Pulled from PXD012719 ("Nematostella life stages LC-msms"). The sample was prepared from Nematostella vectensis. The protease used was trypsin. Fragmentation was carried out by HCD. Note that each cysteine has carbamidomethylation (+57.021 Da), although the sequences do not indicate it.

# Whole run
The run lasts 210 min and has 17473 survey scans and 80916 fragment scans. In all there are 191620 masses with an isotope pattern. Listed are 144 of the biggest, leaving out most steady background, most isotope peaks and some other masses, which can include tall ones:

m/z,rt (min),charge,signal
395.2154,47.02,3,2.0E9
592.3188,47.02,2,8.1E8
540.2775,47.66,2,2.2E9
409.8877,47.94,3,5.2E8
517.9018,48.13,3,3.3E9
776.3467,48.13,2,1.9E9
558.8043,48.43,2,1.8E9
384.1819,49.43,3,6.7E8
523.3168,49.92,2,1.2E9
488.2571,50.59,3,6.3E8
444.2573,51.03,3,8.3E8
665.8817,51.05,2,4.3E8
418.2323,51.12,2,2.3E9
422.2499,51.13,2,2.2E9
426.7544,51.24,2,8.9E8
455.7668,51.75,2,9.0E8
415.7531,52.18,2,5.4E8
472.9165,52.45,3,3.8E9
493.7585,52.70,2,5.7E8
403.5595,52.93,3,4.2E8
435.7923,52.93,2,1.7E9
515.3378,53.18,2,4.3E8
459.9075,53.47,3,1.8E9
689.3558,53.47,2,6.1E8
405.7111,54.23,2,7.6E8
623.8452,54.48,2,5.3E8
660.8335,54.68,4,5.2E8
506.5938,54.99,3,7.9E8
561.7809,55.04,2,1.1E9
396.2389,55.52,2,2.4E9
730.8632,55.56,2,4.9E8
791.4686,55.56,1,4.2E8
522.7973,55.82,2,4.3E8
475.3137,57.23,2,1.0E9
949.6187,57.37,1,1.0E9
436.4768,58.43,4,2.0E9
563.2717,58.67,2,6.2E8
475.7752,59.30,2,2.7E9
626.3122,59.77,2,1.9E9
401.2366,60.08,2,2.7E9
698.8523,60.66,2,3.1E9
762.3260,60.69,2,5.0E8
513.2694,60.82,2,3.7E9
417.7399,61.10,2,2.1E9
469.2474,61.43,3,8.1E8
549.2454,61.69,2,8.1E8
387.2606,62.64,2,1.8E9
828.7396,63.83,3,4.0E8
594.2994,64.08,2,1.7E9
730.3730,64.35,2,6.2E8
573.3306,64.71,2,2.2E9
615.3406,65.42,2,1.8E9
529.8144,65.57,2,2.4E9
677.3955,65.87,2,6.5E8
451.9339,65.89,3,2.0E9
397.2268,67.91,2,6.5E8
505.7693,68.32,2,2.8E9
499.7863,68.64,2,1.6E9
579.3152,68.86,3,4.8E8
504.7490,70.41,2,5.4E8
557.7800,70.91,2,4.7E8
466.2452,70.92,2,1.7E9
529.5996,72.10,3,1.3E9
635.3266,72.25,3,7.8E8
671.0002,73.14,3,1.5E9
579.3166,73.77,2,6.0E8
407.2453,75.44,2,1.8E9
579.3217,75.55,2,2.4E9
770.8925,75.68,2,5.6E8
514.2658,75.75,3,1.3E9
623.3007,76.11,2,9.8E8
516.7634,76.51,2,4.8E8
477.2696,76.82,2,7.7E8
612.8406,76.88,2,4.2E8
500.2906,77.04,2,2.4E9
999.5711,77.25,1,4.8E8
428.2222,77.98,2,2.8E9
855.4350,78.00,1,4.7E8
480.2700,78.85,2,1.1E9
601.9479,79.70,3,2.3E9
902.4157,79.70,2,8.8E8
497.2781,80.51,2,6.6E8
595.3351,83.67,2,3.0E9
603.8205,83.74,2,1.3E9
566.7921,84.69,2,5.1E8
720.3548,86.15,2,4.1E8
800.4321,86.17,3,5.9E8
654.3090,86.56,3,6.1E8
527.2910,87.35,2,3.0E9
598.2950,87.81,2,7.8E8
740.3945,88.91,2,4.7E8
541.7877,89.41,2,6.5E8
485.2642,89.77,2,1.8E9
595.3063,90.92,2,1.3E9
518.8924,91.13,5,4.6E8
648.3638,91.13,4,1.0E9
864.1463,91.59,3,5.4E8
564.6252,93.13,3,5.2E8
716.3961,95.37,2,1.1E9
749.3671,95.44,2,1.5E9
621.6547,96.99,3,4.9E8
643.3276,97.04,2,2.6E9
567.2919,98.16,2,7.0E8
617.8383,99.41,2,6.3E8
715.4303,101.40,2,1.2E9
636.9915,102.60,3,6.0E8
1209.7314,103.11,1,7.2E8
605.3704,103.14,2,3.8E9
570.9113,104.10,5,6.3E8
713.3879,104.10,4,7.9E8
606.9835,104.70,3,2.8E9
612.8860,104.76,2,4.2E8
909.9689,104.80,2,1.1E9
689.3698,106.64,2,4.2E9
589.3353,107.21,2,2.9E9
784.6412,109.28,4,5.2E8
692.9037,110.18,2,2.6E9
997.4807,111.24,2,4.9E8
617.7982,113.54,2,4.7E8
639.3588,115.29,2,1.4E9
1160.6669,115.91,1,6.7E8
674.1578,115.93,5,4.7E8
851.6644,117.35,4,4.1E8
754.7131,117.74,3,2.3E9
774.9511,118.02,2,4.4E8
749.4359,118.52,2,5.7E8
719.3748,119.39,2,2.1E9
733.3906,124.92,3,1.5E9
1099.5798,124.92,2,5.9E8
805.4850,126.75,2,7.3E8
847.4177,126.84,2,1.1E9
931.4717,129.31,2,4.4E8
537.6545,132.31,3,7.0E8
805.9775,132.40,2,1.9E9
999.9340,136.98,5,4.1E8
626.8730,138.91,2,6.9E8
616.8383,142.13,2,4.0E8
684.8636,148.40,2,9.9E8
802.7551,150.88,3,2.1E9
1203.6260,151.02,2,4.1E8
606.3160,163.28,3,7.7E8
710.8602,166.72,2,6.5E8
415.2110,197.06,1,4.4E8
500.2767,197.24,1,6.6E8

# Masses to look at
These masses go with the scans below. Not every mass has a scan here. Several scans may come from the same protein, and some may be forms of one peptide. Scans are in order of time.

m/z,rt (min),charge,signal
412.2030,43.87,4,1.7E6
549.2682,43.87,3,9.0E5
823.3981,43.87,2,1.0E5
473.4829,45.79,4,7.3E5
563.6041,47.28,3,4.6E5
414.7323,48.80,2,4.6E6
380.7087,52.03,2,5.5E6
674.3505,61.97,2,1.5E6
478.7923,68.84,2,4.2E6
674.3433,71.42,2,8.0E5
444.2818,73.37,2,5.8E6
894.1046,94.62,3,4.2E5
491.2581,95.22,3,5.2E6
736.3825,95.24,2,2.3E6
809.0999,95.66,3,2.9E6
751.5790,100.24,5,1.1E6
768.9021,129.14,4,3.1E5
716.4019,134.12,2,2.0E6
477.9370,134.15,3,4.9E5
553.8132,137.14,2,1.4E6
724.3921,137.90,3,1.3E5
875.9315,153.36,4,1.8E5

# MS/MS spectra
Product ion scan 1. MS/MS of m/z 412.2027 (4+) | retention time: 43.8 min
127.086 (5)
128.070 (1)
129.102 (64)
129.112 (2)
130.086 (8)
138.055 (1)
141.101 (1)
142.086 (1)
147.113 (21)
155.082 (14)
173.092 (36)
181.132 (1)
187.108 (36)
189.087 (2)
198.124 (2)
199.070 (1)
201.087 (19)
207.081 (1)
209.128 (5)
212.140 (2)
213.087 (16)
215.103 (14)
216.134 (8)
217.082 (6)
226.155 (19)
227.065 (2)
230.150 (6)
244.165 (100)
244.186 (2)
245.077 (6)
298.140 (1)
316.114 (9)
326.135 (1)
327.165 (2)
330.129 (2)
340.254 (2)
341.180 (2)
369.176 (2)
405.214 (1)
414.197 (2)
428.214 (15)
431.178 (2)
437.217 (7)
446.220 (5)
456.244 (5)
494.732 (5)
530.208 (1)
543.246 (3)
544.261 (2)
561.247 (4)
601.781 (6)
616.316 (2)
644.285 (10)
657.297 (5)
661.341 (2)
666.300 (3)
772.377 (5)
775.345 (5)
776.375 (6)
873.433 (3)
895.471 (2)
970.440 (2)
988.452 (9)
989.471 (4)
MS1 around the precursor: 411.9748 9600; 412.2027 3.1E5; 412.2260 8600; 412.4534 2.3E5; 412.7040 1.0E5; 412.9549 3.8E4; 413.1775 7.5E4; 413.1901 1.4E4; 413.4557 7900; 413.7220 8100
Ion assignments: y1 147.113, y2 244.165, y4 456.244, y11²⁺ 616.316, b2 201.087, b3 316.114, b5 530.208, y1-H2O 129.102, y1-NH3 130.086, y2-H2O 226.155, y3-H2O 341.180, a2 173.092, internal DVD 330.129, internal DSKP 428.214, internal DVDT 431.178
Interpretation: AEDVDTKTDSKPDPK (0.99)

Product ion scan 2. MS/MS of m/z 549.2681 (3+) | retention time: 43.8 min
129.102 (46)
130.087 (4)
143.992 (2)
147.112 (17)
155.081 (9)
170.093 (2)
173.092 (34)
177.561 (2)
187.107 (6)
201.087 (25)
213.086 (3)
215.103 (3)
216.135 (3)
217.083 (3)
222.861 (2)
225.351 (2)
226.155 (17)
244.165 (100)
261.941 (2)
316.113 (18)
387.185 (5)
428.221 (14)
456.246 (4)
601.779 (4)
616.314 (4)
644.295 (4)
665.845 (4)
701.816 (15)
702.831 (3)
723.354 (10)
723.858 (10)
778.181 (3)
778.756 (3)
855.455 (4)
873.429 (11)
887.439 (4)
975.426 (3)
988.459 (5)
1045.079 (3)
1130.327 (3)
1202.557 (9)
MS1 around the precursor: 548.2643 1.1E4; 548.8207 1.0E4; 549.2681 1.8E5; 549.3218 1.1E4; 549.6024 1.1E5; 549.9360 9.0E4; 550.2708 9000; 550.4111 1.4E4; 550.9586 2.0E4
Same neutral mass as scan 1, in a different charge state and at about the same time. The peaks in common include that scan's b2, b3, y1, y2, y4 and y11²⁺.
Ion assignments: y1 147.112, y2 244.165, y4 456.246, y8 887.439, y11²⁺ 616.314, y12²⁺ 665.845, y13²⁺ 723.354, b2 201.087, b3 316.113, b9 975.426, b12²⁺ 644.295, b13²⁺ 701.816, y1-H2O 129.102, y1-NH3 130.087, y2-H2O 226.155, a2 173.092, internal DV-CO 187.107, internal PD 213.086, internal DV 215.103, internal SK 216.135, internal DT 217.083, y13²⁺ M+1 723.858
Interpretation: AEDVDTKTDSKPDPK (0.99)

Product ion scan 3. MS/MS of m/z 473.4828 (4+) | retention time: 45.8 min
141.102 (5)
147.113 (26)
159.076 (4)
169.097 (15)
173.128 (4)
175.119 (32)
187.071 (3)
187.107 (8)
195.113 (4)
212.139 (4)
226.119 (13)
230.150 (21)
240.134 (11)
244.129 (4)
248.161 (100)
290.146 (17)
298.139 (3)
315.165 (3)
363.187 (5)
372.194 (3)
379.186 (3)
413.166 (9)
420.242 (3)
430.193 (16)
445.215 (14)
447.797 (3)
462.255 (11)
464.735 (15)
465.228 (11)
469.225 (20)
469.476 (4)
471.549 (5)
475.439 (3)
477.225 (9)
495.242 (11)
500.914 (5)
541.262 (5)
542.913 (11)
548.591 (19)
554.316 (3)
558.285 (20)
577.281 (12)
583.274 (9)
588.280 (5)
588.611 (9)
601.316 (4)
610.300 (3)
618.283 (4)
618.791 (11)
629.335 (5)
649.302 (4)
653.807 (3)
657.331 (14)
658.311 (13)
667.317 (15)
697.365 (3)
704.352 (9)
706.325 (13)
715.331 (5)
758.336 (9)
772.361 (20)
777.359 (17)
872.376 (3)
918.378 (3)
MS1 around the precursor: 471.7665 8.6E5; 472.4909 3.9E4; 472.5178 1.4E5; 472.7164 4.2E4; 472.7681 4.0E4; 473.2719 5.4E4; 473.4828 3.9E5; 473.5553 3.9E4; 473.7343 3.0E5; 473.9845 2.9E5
Ion assignments: y1 147.113, y2 248.161, y3 363.187, y4 462.255, y5 577.281, y6 706.325, y7 777.359, y10²⁺ 583.274, y11²⁺ 618.791, y12²⁺ 667.317, y12³⁺ 445.215, y16³⁺ 588.280, b3 315.165, b4 430.193, b5 558.285, b10³⁺ 372.194, b13²⁺ 715.331, b13³⁺ 477.225, b15³⁺ 548.591, y2-H2O 230.150, y12-H2O²⁺ 658.311, b2-NH3 169.097, b3-NH3 298.139, b4-NH3 413.166, b5-NH3 541.262, b12-NH3²⁺ 649.302, precursor-NH3⁴⁺ 469.225, internal GE-CO 159.076, internal GE 187.071, internal DK 244.129, precursor-NH3⁴⁺ M+1 469.476, y16³⁺ M+1 588.611
Interpretation: KGEDKPAMEKAEDVDTK (0.99)

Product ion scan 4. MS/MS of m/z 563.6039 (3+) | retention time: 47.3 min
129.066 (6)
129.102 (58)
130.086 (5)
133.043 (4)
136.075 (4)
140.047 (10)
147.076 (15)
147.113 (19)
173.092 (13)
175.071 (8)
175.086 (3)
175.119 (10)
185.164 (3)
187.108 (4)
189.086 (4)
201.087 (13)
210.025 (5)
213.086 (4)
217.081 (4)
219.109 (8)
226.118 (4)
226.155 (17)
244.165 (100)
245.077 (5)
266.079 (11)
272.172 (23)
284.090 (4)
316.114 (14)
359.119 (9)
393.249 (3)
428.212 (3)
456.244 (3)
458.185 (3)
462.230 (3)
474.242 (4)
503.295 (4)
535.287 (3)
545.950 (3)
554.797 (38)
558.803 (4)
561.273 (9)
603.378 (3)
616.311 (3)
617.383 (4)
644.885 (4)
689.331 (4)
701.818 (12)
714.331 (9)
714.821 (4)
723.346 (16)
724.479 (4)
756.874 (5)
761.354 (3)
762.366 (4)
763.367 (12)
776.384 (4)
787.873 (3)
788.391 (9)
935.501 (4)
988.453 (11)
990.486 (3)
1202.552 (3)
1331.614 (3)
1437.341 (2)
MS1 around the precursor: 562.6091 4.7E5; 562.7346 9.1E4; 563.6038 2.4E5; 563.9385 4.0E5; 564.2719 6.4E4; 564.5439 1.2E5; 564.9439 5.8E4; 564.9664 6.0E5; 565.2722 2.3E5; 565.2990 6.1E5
Against scan 2, the neutral mass is about 43.01 Da heavier. Recurring here: scan 2's y1, y2, y4 and y11²⁺. Shifted by that mass: scan 2's b3 to 359.119.
Ion assignments: y1 147.113, y2 244.165, y4 456.244, y10²⁺ 558.803, y11²⁺ 616.311, y14²⁺ 787.873, b3 359.119, b4 458.185, y1-H2O 129.102, y1-NH3 130.086, y2-H2O 226.155, internal DSKP 428.212
Interpretation: [Carbamyl]-AEDVDTKTDSKPDPK (0.80); alternatively none of these (0.20)

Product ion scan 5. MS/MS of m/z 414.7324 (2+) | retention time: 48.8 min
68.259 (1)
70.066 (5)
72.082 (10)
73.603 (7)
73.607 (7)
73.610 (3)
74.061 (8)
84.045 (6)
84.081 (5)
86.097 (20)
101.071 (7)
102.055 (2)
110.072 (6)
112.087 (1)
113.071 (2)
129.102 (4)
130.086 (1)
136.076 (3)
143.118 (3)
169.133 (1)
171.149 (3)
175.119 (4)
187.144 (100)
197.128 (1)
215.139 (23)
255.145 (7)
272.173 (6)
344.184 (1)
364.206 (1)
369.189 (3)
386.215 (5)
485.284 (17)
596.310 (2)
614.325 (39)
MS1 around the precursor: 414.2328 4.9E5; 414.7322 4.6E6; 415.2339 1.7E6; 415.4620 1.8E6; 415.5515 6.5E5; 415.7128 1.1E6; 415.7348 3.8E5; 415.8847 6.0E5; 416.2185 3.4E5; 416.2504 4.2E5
Ion assignments: y1 175.119, y2 272.173, y3 386.215, y4 485.284, y5 614.325, y6²⁺ 364.206, b2 215.139, b3 344.184, y2-NH3 255.145, y3-NH3 369.189, y5-H2O 596.310, b2-H2O 197.128, a1 74.061, a2 187.144, immonium P 70.066, immonium V 72.082, immonium E-H2O 84.045, immonium L/I 86.097, immonium E 102.055, immonium R-NH3 112.087
Interpretation: TLEVNPR (0.99)

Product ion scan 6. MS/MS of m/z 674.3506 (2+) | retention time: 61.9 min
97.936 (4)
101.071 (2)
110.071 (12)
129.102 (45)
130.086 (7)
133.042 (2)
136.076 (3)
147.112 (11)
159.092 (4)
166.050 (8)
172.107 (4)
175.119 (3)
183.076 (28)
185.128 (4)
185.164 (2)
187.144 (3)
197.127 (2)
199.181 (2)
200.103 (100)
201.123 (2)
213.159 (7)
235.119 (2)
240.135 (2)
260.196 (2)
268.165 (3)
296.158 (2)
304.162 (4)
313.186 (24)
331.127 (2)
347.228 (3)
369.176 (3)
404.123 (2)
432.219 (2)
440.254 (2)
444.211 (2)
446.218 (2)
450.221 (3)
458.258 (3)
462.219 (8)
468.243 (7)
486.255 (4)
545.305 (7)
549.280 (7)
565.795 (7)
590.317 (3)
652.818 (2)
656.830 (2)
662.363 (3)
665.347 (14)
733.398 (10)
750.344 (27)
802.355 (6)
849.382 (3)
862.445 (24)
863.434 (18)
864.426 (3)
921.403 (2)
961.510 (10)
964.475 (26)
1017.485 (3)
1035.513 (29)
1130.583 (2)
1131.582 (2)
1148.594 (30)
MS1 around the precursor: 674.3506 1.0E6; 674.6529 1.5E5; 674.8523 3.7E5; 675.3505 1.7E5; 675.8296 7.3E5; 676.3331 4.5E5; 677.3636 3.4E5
Ion assignments: y1 147.112, y2 260.196, y3 347.228, y5 590.317, y6 750.344, y7 863.434, y7²⁺ 432.219, y8 964.475, y9 1035.513, y10 1148.594, b2 200.103, b3 313.186, y1-H2O 129.102, y1-NH3 130.086, y4-H2O 458.258, y10-H2O 1130.583, y10-H2O²⁺ 565.795, b2-NH3 183.076, b3-NH3 296.158, b5-NH3 468.243, a2 172.107, precursor-H2O²⁺ 665.347, internal LA 185.128, internal SI 201.123, internal CNE 404.123, internal NESI 444.211, immonium Q 101.071, immonium C(cam) 133.042, y10-H2O M+1 1131.582
Interpretation: AQLATICNESIK (0.99)

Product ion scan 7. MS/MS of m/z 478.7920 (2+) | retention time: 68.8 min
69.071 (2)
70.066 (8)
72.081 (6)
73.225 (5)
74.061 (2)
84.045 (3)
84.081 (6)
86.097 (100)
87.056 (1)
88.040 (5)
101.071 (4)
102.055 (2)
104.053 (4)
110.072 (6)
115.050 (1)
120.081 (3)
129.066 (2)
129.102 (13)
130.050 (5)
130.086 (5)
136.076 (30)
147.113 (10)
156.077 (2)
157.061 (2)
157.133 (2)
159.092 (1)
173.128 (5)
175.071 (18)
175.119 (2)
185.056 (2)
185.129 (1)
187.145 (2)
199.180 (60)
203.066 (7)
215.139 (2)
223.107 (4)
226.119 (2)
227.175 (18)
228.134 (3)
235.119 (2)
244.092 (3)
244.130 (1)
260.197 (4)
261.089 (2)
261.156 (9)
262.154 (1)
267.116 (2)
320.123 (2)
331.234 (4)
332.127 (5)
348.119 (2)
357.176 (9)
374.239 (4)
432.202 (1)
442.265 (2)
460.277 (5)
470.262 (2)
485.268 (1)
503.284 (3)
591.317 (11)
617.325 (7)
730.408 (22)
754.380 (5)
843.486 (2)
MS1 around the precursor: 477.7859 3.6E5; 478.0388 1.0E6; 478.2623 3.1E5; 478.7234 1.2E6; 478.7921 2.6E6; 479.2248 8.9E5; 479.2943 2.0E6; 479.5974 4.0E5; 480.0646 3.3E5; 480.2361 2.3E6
Ion assignments: y1 147.113, y2 261.156, y3 374.239, y4 503.284, y5 617.325, y6 730.408, y7 843.486, b2 227.175, y1-H2O 129.102, y1-NH3 130.086, y2-NH3 244.130, y4-H2O 485.268, a2 199.180, internal IN 228.134, internal NE 244.092, internal INE 357.176, internal IINE 470.262, immonium E-H2O 84.045, immonium K-NH3 84.081, immonium L/I 86.097, immonium N 87.056, immonium E 102.055
Interpretation: LIINELNK (0.99)
Probable co-eluting peptide: DSYMEALK, charge 2, m/z 478.72; its peaks: b2 203.066, y2 260.197, y3 331.234, y4 460.277, y5 591.317, y6 754.380

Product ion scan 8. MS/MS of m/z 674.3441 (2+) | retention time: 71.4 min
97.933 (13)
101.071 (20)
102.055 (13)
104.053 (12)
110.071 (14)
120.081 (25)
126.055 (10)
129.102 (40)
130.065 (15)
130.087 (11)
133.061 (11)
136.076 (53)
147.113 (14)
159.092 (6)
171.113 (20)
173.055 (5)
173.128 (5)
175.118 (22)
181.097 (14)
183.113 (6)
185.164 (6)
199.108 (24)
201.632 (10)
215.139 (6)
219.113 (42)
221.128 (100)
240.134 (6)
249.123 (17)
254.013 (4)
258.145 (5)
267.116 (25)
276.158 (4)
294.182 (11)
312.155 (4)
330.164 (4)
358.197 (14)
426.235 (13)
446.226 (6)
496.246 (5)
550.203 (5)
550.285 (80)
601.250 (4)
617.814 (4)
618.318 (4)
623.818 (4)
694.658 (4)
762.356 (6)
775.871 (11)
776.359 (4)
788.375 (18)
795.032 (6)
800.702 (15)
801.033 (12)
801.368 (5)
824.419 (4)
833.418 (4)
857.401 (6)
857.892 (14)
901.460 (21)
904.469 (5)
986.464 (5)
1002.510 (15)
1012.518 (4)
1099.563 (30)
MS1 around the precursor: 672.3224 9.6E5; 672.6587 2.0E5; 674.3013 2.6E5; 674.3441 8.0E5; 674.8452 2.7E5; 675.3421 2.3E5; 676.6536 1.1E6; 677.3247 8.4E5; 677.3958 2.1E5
Ion assignments: y1 147.113, y2 276.158, y7 788.375, y8 901.460, y9 1002.510, y10 1099.563, y10²⁺ 550.285, y11²⁺ 623.818, b2 249.123, y1-H2O 129.102, y1-NH3 130.087, y2-H2O 258.145, a2 221.128, internal PTLN 426.235, immonium E 102.055, immonium F 120.081
Interpretation: TFPTLNPATEEK (0.99)

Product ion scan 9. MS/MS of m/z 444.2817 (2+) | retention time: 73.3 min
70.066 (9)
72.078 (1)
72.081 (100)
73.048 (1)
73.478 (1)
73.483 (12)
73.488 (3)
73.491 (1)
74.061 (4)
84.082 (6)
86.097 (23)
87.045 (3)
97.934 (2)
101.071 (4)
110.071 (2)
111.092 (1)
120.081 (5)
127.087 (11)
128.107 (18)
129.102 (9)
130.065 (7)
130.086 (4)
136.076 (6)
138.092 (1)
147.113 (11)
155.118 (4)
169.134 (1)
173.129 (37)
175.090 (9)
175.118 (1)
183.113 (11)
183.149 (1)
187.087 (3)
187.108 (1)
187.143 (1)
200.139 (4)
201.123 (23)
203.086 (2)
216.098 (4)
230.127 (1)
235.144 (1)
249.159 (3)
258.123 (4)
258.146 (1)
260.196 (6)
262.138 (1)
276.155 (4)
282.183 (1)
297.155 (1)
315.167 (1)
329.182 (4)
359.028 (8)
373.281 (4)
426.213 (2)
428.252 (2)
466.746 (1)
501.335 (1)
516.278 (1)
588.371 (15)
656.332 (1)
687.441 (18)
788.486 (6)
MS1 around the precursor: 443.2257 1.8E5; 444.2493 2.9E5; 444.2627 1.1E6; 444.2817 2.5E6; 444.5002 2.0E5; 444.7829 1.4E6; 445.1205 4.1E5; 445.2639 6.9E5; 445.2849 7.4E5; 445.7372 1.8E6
Ion assignments: y1 147.113, y2 260.196, y3 373.281, y4 501.335, y5 588.371, y6 687.441, y7 788.486, b2 201.123, y1-H2O 129.102, y1-NH3 130.086, b2-H2O 183.113, b3-H2O 282.183, a2 173.129, internal VS 187.108, internal SQ 216.098, internal VSQ-H2O 297.155, internal VSQ 315.167, internal SQL 329.182, internal VSQL 428.252, immonium V 72.081, immonium T 74.061, immonium K-NH3 84.082, immonium L/I 86.097, immonium Q 101.071
Interpretation: VTVSQLLK (0.99)

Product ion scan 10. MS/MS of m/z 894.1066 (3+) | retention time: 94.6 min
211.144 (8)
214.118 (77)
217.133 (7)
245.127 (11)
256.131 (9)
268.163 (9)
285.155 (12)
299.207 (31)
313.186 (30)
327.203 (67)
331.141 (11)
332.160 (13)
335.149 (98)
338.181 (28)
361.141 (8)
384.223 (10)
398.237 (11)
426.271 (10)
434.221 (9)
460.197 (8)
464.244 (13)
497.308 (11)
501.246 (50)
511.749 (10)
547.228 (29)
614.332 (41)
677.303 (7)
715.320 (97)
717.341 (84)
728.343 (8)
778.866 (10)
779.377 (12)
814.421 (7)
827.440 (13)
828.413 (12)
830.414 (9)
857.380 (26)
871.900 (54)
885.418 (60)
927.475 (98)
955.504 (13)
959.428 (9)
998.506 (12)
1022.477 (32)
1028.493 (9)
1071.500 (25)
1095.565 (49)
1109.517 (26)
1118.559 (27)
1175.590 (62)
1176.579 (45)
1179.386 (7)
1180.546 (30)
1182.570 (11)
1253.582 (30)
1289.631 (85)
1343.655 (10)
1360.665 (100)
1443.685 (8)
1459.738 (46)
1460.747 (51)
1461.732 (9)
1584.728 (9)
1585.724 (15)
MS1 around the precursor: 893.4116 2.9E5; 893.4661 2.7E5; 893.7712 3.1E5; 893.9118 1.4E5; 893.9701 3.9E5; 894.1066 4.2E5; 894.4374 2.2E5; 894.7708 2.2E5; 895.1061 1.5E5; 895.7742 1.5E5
Ion assignments: y4 434.221, y7 717.341, y8 830.414, y9 927.475, y9²⁺ 464.244, y10 998.506, y11 1095.565, b8 857.380, b12 1253.582, b15 1584.728, b15 M+1 1585.724
Interpretation: GEFESAVHPVEAPFSPAPLPADTADK as its M+1 isotope (0.90)

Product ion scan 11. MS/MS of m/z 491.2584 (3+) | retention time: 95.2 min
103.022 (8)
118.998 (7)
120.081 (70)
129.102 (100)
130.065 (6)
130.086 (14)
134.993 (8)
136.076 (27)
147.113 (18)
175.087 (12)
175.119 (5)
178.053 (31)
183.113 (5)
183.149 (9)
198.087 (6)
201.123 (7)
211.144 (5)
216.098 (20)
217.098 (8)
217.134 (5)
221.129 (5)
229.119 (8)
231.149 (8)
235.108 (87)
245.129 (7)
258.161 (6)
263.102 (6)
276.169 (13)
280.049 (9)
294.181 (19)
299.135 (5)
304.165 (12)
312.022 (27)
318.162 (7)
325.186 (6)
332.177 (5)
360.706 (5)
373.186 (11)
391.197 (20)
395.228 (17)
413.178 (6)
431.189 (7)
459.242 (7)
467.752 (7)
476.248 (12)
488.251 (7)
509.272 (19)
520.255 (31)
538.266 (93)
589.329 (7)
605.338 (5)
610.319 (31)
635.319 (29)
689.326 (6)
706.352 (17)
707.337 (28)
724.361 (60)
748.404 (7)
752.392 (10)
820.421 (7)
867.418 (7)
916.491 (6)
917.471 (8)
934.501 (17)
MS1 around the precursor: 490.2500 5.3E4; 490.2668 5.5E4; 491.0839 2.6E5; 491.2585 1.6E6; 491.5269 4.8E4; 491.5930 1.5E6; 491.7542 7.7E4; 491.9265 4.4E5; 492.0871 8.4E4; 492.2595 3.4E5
Ion assignments: y1 147.113, y2 294.181, y3 395.228, y4 509.272, y5 610.319, y6 724.361, y8 934.501, y8²⁺ 467.752, y10²⁺ 605.338, b2 263.102, b3 391.197, b4 538.266, b5 635.319, b5²⁺ 318.162, b6 748.404, y1-H2O 129.102, y1-NH3 130.086, y2-H2O 276.169, y6-H2O 706.352, y6-NH3 707.337, y7-NH3 820.421, y8-H2O 916.491, y8-NH3 917.471, y8-NH3²⁺ 459.242, b3-H2O 373.186, b4-H2O 520.255, a2 235.108, internal PL-CO 183.149, internal NT-H2O 198.087, internal PL 211.144, internal NT 216.098, internal FP-CO 217.134, internal FP 245.129, internal PLN 325.186, internal NTNT 431.189, immonium F 120.081
Interpretation: DFKFPLNTNTFK (0.99)

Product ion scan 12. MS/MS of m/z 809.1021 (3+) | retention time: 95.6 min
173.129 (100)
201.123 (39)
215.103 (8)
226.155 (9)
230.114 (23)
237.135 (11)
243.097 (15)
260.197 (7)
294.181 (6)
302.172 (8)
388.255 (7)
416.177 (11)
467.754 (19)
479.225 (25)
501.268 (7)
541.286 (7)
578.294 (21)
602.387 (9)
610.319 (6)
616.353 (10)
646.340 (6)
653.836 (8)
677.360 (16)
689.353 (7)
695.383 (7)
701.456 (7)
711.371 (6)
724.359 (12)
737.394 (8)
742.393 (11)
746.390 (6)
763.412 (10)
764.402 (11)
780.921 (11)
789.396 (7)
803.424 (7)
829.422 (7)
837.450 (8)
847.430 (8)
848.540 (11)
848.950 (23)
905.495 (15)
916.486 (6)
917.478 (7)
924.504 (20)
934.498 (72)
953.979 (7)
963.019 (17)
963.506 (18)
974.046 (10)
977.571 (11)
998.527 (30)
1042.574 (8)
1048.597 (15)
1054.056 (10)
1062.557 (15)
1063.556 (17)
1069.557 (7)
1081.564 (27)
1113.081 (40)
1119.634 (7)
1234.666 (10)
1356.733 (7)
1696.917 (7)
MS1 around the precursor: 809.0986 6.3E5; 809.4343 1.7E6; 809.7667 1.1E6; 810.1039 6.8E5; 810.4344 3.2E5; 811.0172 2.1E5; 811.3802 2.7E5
Compared with scan 11, this peptide measures about 953.53 Da heavier. Shared peaks include that scan's y2, y5, y6, y8 and y8²⁺.
Ion assignments: y2 294.181, y5 610.319, y6 724.359, y7 837.450, y8 934.498, y8²⁺ 467.754, y9 1081.564, y9²⁺ 541.286, y11 1356.733, y14 1696.917, y14²⁺ 848.950, y15²⁺ 905.495, y16²⁺ 963.019, y17²⁺ 998.527, y18²⁺ 1062.557, y19²⁺ 1113.081, y19³⁺ 742.393, b2 201.123, b3 302.172, b5 501.268, b10 1069.557, b13²⁺ 746.390, y8-H2O 916.486, y8-NH3 917.478, y9-H2O 1063.556, y18-NH3²⁺ 1054.056, b7-H2O 711.371, b13-H2O²⁺ 737.394, a2 173.129, precursor-NH3³⁺ 803.424, internal PK 226.155, internal TQ 230.114, internal TQAD 416.177, internal PKDFKF 763.412
Interpretation: TVTQADLPKDFKFPLNTNTFK (0.90)

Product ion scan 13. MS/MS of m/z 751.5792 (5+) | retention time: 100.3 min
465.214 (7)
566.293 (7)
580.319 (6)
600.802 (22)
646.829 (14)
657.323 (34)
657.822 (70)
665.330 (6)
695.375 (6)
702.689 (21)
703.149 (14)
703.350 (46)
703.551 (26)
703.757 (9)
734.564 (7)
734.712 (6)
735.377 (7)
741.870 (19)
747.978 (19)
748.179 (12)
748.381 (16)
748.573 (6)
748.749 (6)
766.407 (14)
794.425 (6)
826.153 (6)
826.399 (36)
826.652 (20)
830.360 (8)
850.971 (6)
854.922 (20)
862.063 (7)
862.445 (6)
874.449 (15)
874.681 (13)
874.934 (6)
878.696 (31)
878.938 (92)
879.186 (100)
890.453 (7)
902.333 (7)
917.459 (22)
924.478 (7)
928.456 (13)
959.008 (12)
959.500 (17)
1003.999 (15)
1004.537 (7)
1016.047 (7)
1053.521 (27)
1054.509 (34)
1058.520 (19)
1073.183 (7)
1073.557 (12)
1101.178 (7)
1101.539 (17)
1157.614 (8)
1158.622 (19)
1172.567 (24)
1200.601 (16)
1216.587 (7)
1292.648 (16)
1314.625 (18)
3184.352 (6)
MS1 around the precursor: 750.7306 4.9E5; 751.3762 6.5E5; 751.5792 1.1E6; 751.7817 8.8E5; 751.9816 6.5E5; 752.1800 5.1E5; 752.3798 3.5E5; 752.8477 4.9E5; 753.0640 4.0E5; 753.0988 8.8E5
Ion assignments: y4 465.214, y11 1292.648, y11²⁺ 646.829, y15²⁺ 854.922, y16²⁺ 928.456, y18²⁺ 1053.521, y18³⁺ 702.689, y31⁵⁺ 703.149, precursor-NH3⁵⁺ 747.978, y31⁵⁺ M+1 703.350, y31⁵⁺ M+2 703.551, y31⁵⁺ M+3 703.757, precursor-NH3⁵⁺ M+1 748.179, precursor-NH3⁵⁺ M+2 748.381
Interpretation: QIPLSCSGHTRPVVDLHFSDITPHGYFLISACK as its M+1 isotope (0.60); alternatively none of these (0.40)

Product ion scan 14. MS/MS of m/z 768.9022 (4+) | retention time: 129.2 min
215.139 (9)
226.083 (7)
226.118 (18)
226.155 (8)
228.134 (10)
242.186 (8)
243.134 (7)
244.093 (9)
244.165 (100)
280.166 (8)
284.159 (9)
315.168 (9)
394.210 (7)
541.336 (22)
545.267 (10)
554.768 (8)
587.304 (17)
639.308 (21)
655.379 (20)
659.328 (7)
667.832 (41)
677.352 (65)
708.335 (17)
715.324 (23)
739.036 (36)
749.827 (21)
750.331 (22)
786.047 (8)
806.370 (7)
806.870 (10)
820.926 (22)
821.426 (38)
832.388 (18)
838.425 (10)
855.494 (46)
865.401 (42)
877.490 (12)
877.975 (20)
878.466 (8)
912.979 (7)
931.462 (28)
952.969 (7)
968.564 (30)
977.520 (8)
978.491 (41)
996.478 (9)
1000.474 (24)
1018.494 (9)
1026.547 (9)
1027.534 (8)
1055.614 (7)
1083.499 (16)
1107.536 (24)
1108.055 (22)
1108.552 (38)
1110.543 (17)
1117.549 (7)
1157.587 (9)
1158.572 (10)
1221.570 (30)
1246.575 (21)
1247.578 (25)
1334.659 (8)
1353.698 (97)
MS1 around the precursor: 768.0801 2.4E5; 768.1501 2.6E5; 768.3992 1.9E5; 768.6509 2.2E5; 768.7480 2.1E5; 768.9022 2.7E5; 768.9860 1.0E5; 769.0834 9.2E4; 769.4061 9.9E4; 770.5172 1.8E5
Ion assignments: y2 244.165, y8 1026.547, y9 1157.587, y11 1353.698, y11²⁺ 677.352, y14²⁺ 820.926, y16²⁺ 912.979, b2 242.186, b8 832.388, b9 931.462, b10 1018.494, b11 1117.549, y2-H2O 226.155, b10-H2O 1000.474, internal SVQ 315.168, y14²⁺ M+1 821.426
Interpretation: IKDMDATGVSVQALSTVPVMFSYWAKPK as its M+3 isotope (0.85); alternatively none of these (0.15)

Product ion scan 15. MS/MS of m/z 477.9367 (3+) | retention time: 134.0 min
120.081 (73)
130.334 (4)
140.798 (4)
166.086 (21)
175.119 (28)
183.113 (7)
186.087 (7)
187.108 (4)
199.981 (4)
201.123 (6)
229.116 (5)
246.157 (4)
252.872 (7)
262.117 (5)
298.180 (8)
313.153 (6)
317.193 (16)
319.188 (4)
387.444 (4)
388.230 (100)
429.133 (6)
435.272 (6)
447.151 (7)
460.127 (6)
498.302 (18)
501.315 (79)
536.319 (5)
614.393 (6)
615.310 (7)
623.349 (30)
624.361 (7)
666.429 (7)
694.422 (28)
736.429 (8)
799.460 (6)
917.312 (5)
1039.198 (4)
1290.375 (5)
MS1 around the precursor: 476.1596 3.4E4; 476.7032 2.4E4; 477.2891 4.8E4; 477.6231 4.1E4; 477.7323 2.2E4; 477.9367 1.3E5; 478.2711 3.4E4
Ion assignments: y1 175.119, y2 246.157, y3 317.193, y4 388.230, y5 501.315, y6 614.393, b2 229.116, b6-H2O 615.310, a2 201.123, internal AN 186.087, internal SV 187.108, immonium F 120.081
Interpretation: IDFASVANIIAAAR (0.99)
Probable co-eluting peptide: LREVPVLSTLFR, charge 3, m/z 477.29; its peaks: y3 435.272, b4 498.302, y4 536.319, y5 623.349, b6 694.422

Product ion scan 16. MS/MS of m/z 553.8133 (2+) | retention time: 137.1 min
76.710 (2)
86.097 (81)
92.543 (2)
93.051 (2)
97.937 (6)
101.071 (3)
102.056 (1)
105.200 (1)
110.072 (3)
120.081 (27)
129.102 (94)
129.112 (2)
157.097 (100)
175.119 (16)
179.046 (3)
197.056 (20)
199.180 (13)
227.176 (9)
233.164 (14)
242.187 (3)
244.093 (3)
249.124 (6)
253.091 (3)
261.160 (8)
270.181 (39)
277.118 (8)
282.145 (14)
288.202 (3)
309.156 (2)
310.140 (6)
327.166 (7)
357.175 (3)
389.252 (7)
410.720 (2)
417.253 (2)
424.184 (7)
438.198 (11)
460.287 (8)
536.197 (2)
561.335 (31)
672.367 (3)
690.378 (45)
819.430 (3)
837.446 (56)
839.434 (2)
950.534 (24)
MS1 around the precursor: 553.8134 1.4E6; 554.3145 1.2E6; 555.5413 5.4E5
Ion assignments: y1 175.119, y2 288.202, y3 389.252, y4 460.287, y5 561.335, y6 690.378, y7 837.446, y8 950.534, b1 157.097, b2 270.181, b3 417.253, b7 819.430, y6-H2O 672.367, a1 129.102, a2 242.187, internal LF-CO 233.164, internal FE-CO 249.124, internal LF 261.160, internal FE 277.118, immonium L/I 86.097, immonium E 102.056, immonium F 120.081, immonium R 129.112
Interpretation: [Carbamyl]-ILFETATLR (0.85); alternatively none of these (0.15)

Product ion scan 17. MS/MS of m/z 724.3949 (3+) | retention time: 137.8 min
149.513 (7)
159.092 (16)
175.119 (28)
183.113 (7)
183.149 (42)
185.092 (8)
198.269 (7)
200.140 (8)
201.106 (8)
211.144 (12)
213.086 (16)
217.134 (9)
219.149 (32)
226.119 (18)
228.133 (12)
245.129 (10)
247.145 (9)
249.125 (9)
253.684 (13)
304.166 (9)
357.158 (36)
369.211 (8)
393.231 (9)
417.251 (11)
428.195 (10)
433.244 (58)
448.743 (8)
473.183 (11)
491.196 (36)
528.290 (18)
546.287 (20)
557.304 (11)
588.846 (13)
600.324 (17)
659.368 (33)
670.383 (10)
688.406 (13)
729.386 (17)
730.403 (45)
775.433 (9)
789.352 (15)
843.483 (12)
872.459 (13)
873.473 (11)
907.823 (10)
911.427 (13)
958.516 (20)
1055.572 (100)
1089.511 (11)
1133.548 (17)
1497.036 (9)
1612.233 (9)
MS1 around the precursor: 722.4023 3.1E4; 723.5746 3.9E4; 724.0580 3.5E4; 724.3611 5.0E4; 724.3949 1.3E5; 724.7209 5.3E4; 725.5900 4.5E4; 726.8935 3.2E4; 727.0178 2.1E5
Ion assignments: y1 175.119, y4 546.287, y5 659.368, y6 730.403, y7 843.483, y8 958.516, y9 1055.572, y9²⁺ 528.290, b2 247.145, b3 304.166, b4 417.251, b7 688.406, b6-H2O 557.304, b7-H2O 670.383, a2 219.149, internal LP-CO 183.149, internal PD-CO 185.092, internal LP 211.144, internal PD 213.086, internal GLG 228.133, internal PMQ 357.158, internal GTLP 369.211, internal PMQA 428.195
Interpretation: FVGLGTLPMQAPDLALEELR as its M+1 isotope (0.99)

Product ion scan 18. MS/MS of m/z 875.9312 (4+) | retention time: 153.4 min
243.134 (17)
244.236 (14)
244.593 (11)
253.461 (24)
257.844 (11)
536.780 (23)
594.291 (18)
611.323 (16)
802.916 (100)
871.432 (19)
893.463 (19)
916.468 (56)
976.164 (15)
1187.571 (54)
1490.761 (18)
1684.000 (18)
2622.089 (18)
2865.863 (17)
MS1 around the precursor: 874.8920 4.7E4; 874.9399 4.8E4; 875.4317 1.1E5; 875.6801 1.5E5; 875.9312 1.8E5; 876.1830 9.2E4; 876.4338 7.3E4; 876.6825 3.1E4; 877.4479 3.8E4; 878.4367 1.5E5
Ion assignments: y5 611.323, y8 916.468, y10²⁺ 536.780, y11 1187.571, y11²⁺ 594.291, b2 243.134
Interpretation: LETCAFTSAWQFIKEEASLVDGVTGFHDAIR as its M+2 isotope (0.60); alternatively none of these (0.40)

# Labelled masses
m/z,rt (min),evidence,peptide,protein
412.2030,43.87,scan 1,AEDVDTKTDSKPDPK,Histidine kinase/HSP90-like ATPase domain-containing protein (A7RT97)
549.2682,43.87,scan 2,AEDVDTKTDSKPDPK,Histidine kinase/HSP90-like ATPase domain-containing protein (A7RT97)
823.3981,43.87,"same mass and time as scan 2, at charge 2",AEDVDTKTDSKPDPK,Histidine kinase/HSP90-like ATPase domain-containing protein (A7RT97)
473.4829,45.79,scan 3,KGEDKPAMEKAEDVDTK,Histidine kinase/HSP90-like ATPase domain-containing protein (A7RT97)
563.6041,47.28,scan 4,[Carbamyl]-AEDVDTKTDSKPDPK (uncertain),"Histidine kinase/HSP90-like ATPase domain-containing protein (A7RT97), if the peptide is right"
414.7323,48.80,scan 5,TLEVNPR,Histidine kinase/HSP90-like ATPase domain-containing protein (A7RT97)
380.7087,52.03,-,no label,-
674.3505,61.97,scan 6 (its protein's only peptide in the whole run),AQLATICNESIK,Calcium-transporting ATPase (A7RM93) (rests on one peptide)
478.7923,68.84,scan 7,LIINELNK,Bactericidal permeability-increasing protein (A7SGM5)
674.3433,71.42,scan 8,TFPTLNPATEEK,Aldehyde dehydrogenase domain-containing protein (A7SJA5)
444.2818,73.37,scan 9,VTVSQLLK,v1g170558
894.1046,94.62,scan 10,GEFESAVHPVEAPFSPAPLPADTADK as its M+1 isotope,Bactericidal permeability-increasing protein (A7SGM5)
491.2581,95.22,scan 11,DFKFPLNTNTFK,Bactericidal permeability-increasing protein (A7SGM5)
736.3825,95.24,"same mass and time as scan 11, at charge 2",DFKFPLNTNTFK,Bactericidal permeability-increasing protein (A7SGM5)
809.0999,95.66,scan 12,TVTQADLPKDFKFPLNTNTFK,Bactericidal permeability-increasing protein (A7SGM5)
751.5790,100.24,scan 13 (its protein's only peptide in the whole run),QIPLSCSGHTRPVVDLHFSDITPHGYFLISACK as its M+1 isotope (uncertain),"Serine-threonine kinase receptor-associated protein (A7T8I0), if the peptide is right (rests on one peptide)"
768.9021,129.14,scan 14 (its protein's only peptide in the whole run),IKDMDATGVSVQALSTVPVMFSYWAKPK as its M+3 isotope,2-amino-3-carboxymuconate-6-semialdehyde decarboxylase (A7SPM0) (rests on one peptide)
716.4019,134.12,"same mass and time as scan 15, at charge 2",IDFASVANIIAAAR,v1g170558
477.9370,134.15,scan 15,IDFASVANIIAAAR,v1g170558
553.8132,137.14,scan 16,[Carbamyl]-ILFETATLR,Histidine kinase/HSP90-like ATPase domain-containing protein (A7RT97)
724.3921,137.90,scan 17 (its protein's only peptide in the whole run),FVGLGTLPMQAPDLALEELR as its M+1 isotope,2-amino-3-carboxymuconate-6-semialdehyde decarboxylase (A7SPM0) (rests on one peptide)
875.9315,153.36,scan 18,LETCAFTSAWQFIKEEASLVDGVTGFHDAIR as its M+2 isotope (uncertain),"v1g170558, if the peptide is right"

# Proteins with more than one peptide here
- Scans 1, 2, 3, 5 and 16: 4 peptides of Histidine kinase/HSP90-like ATPase domain-containing protein (NEMVEDRAFT_v1g181671, A7RT97). These scans cover residues 701-707, 733-741 and 800-824 of its 847 residues. Scan 4 may belong here too.
- Scans 7, 10, 11 and 12: 4 peptides of Bactericidal permeability-increasing protein (NEMVEDRAFT_v1g170435, A7SGM5). These scans cover residues 245-270, 298-318 and 433-440 of its 500 residues.
- Scans 9 and 15: 2 peptides of Eukaryotic translation initiation factor 3 subunit K (v1g170558, A7SGZ5). These scans cover residues 7-14 and 203-216 of its 216 residues. Scan 18 may belong here too.
- Scans 14 and 17: 2 peptides of 2-amino-3-carboxymuconate-6-semialdehyde decarboxylase (NEMVEDRAFT_v1g126268, A7SPM0). These scans cover residues 63-90 and 114-133 of its 289 residues.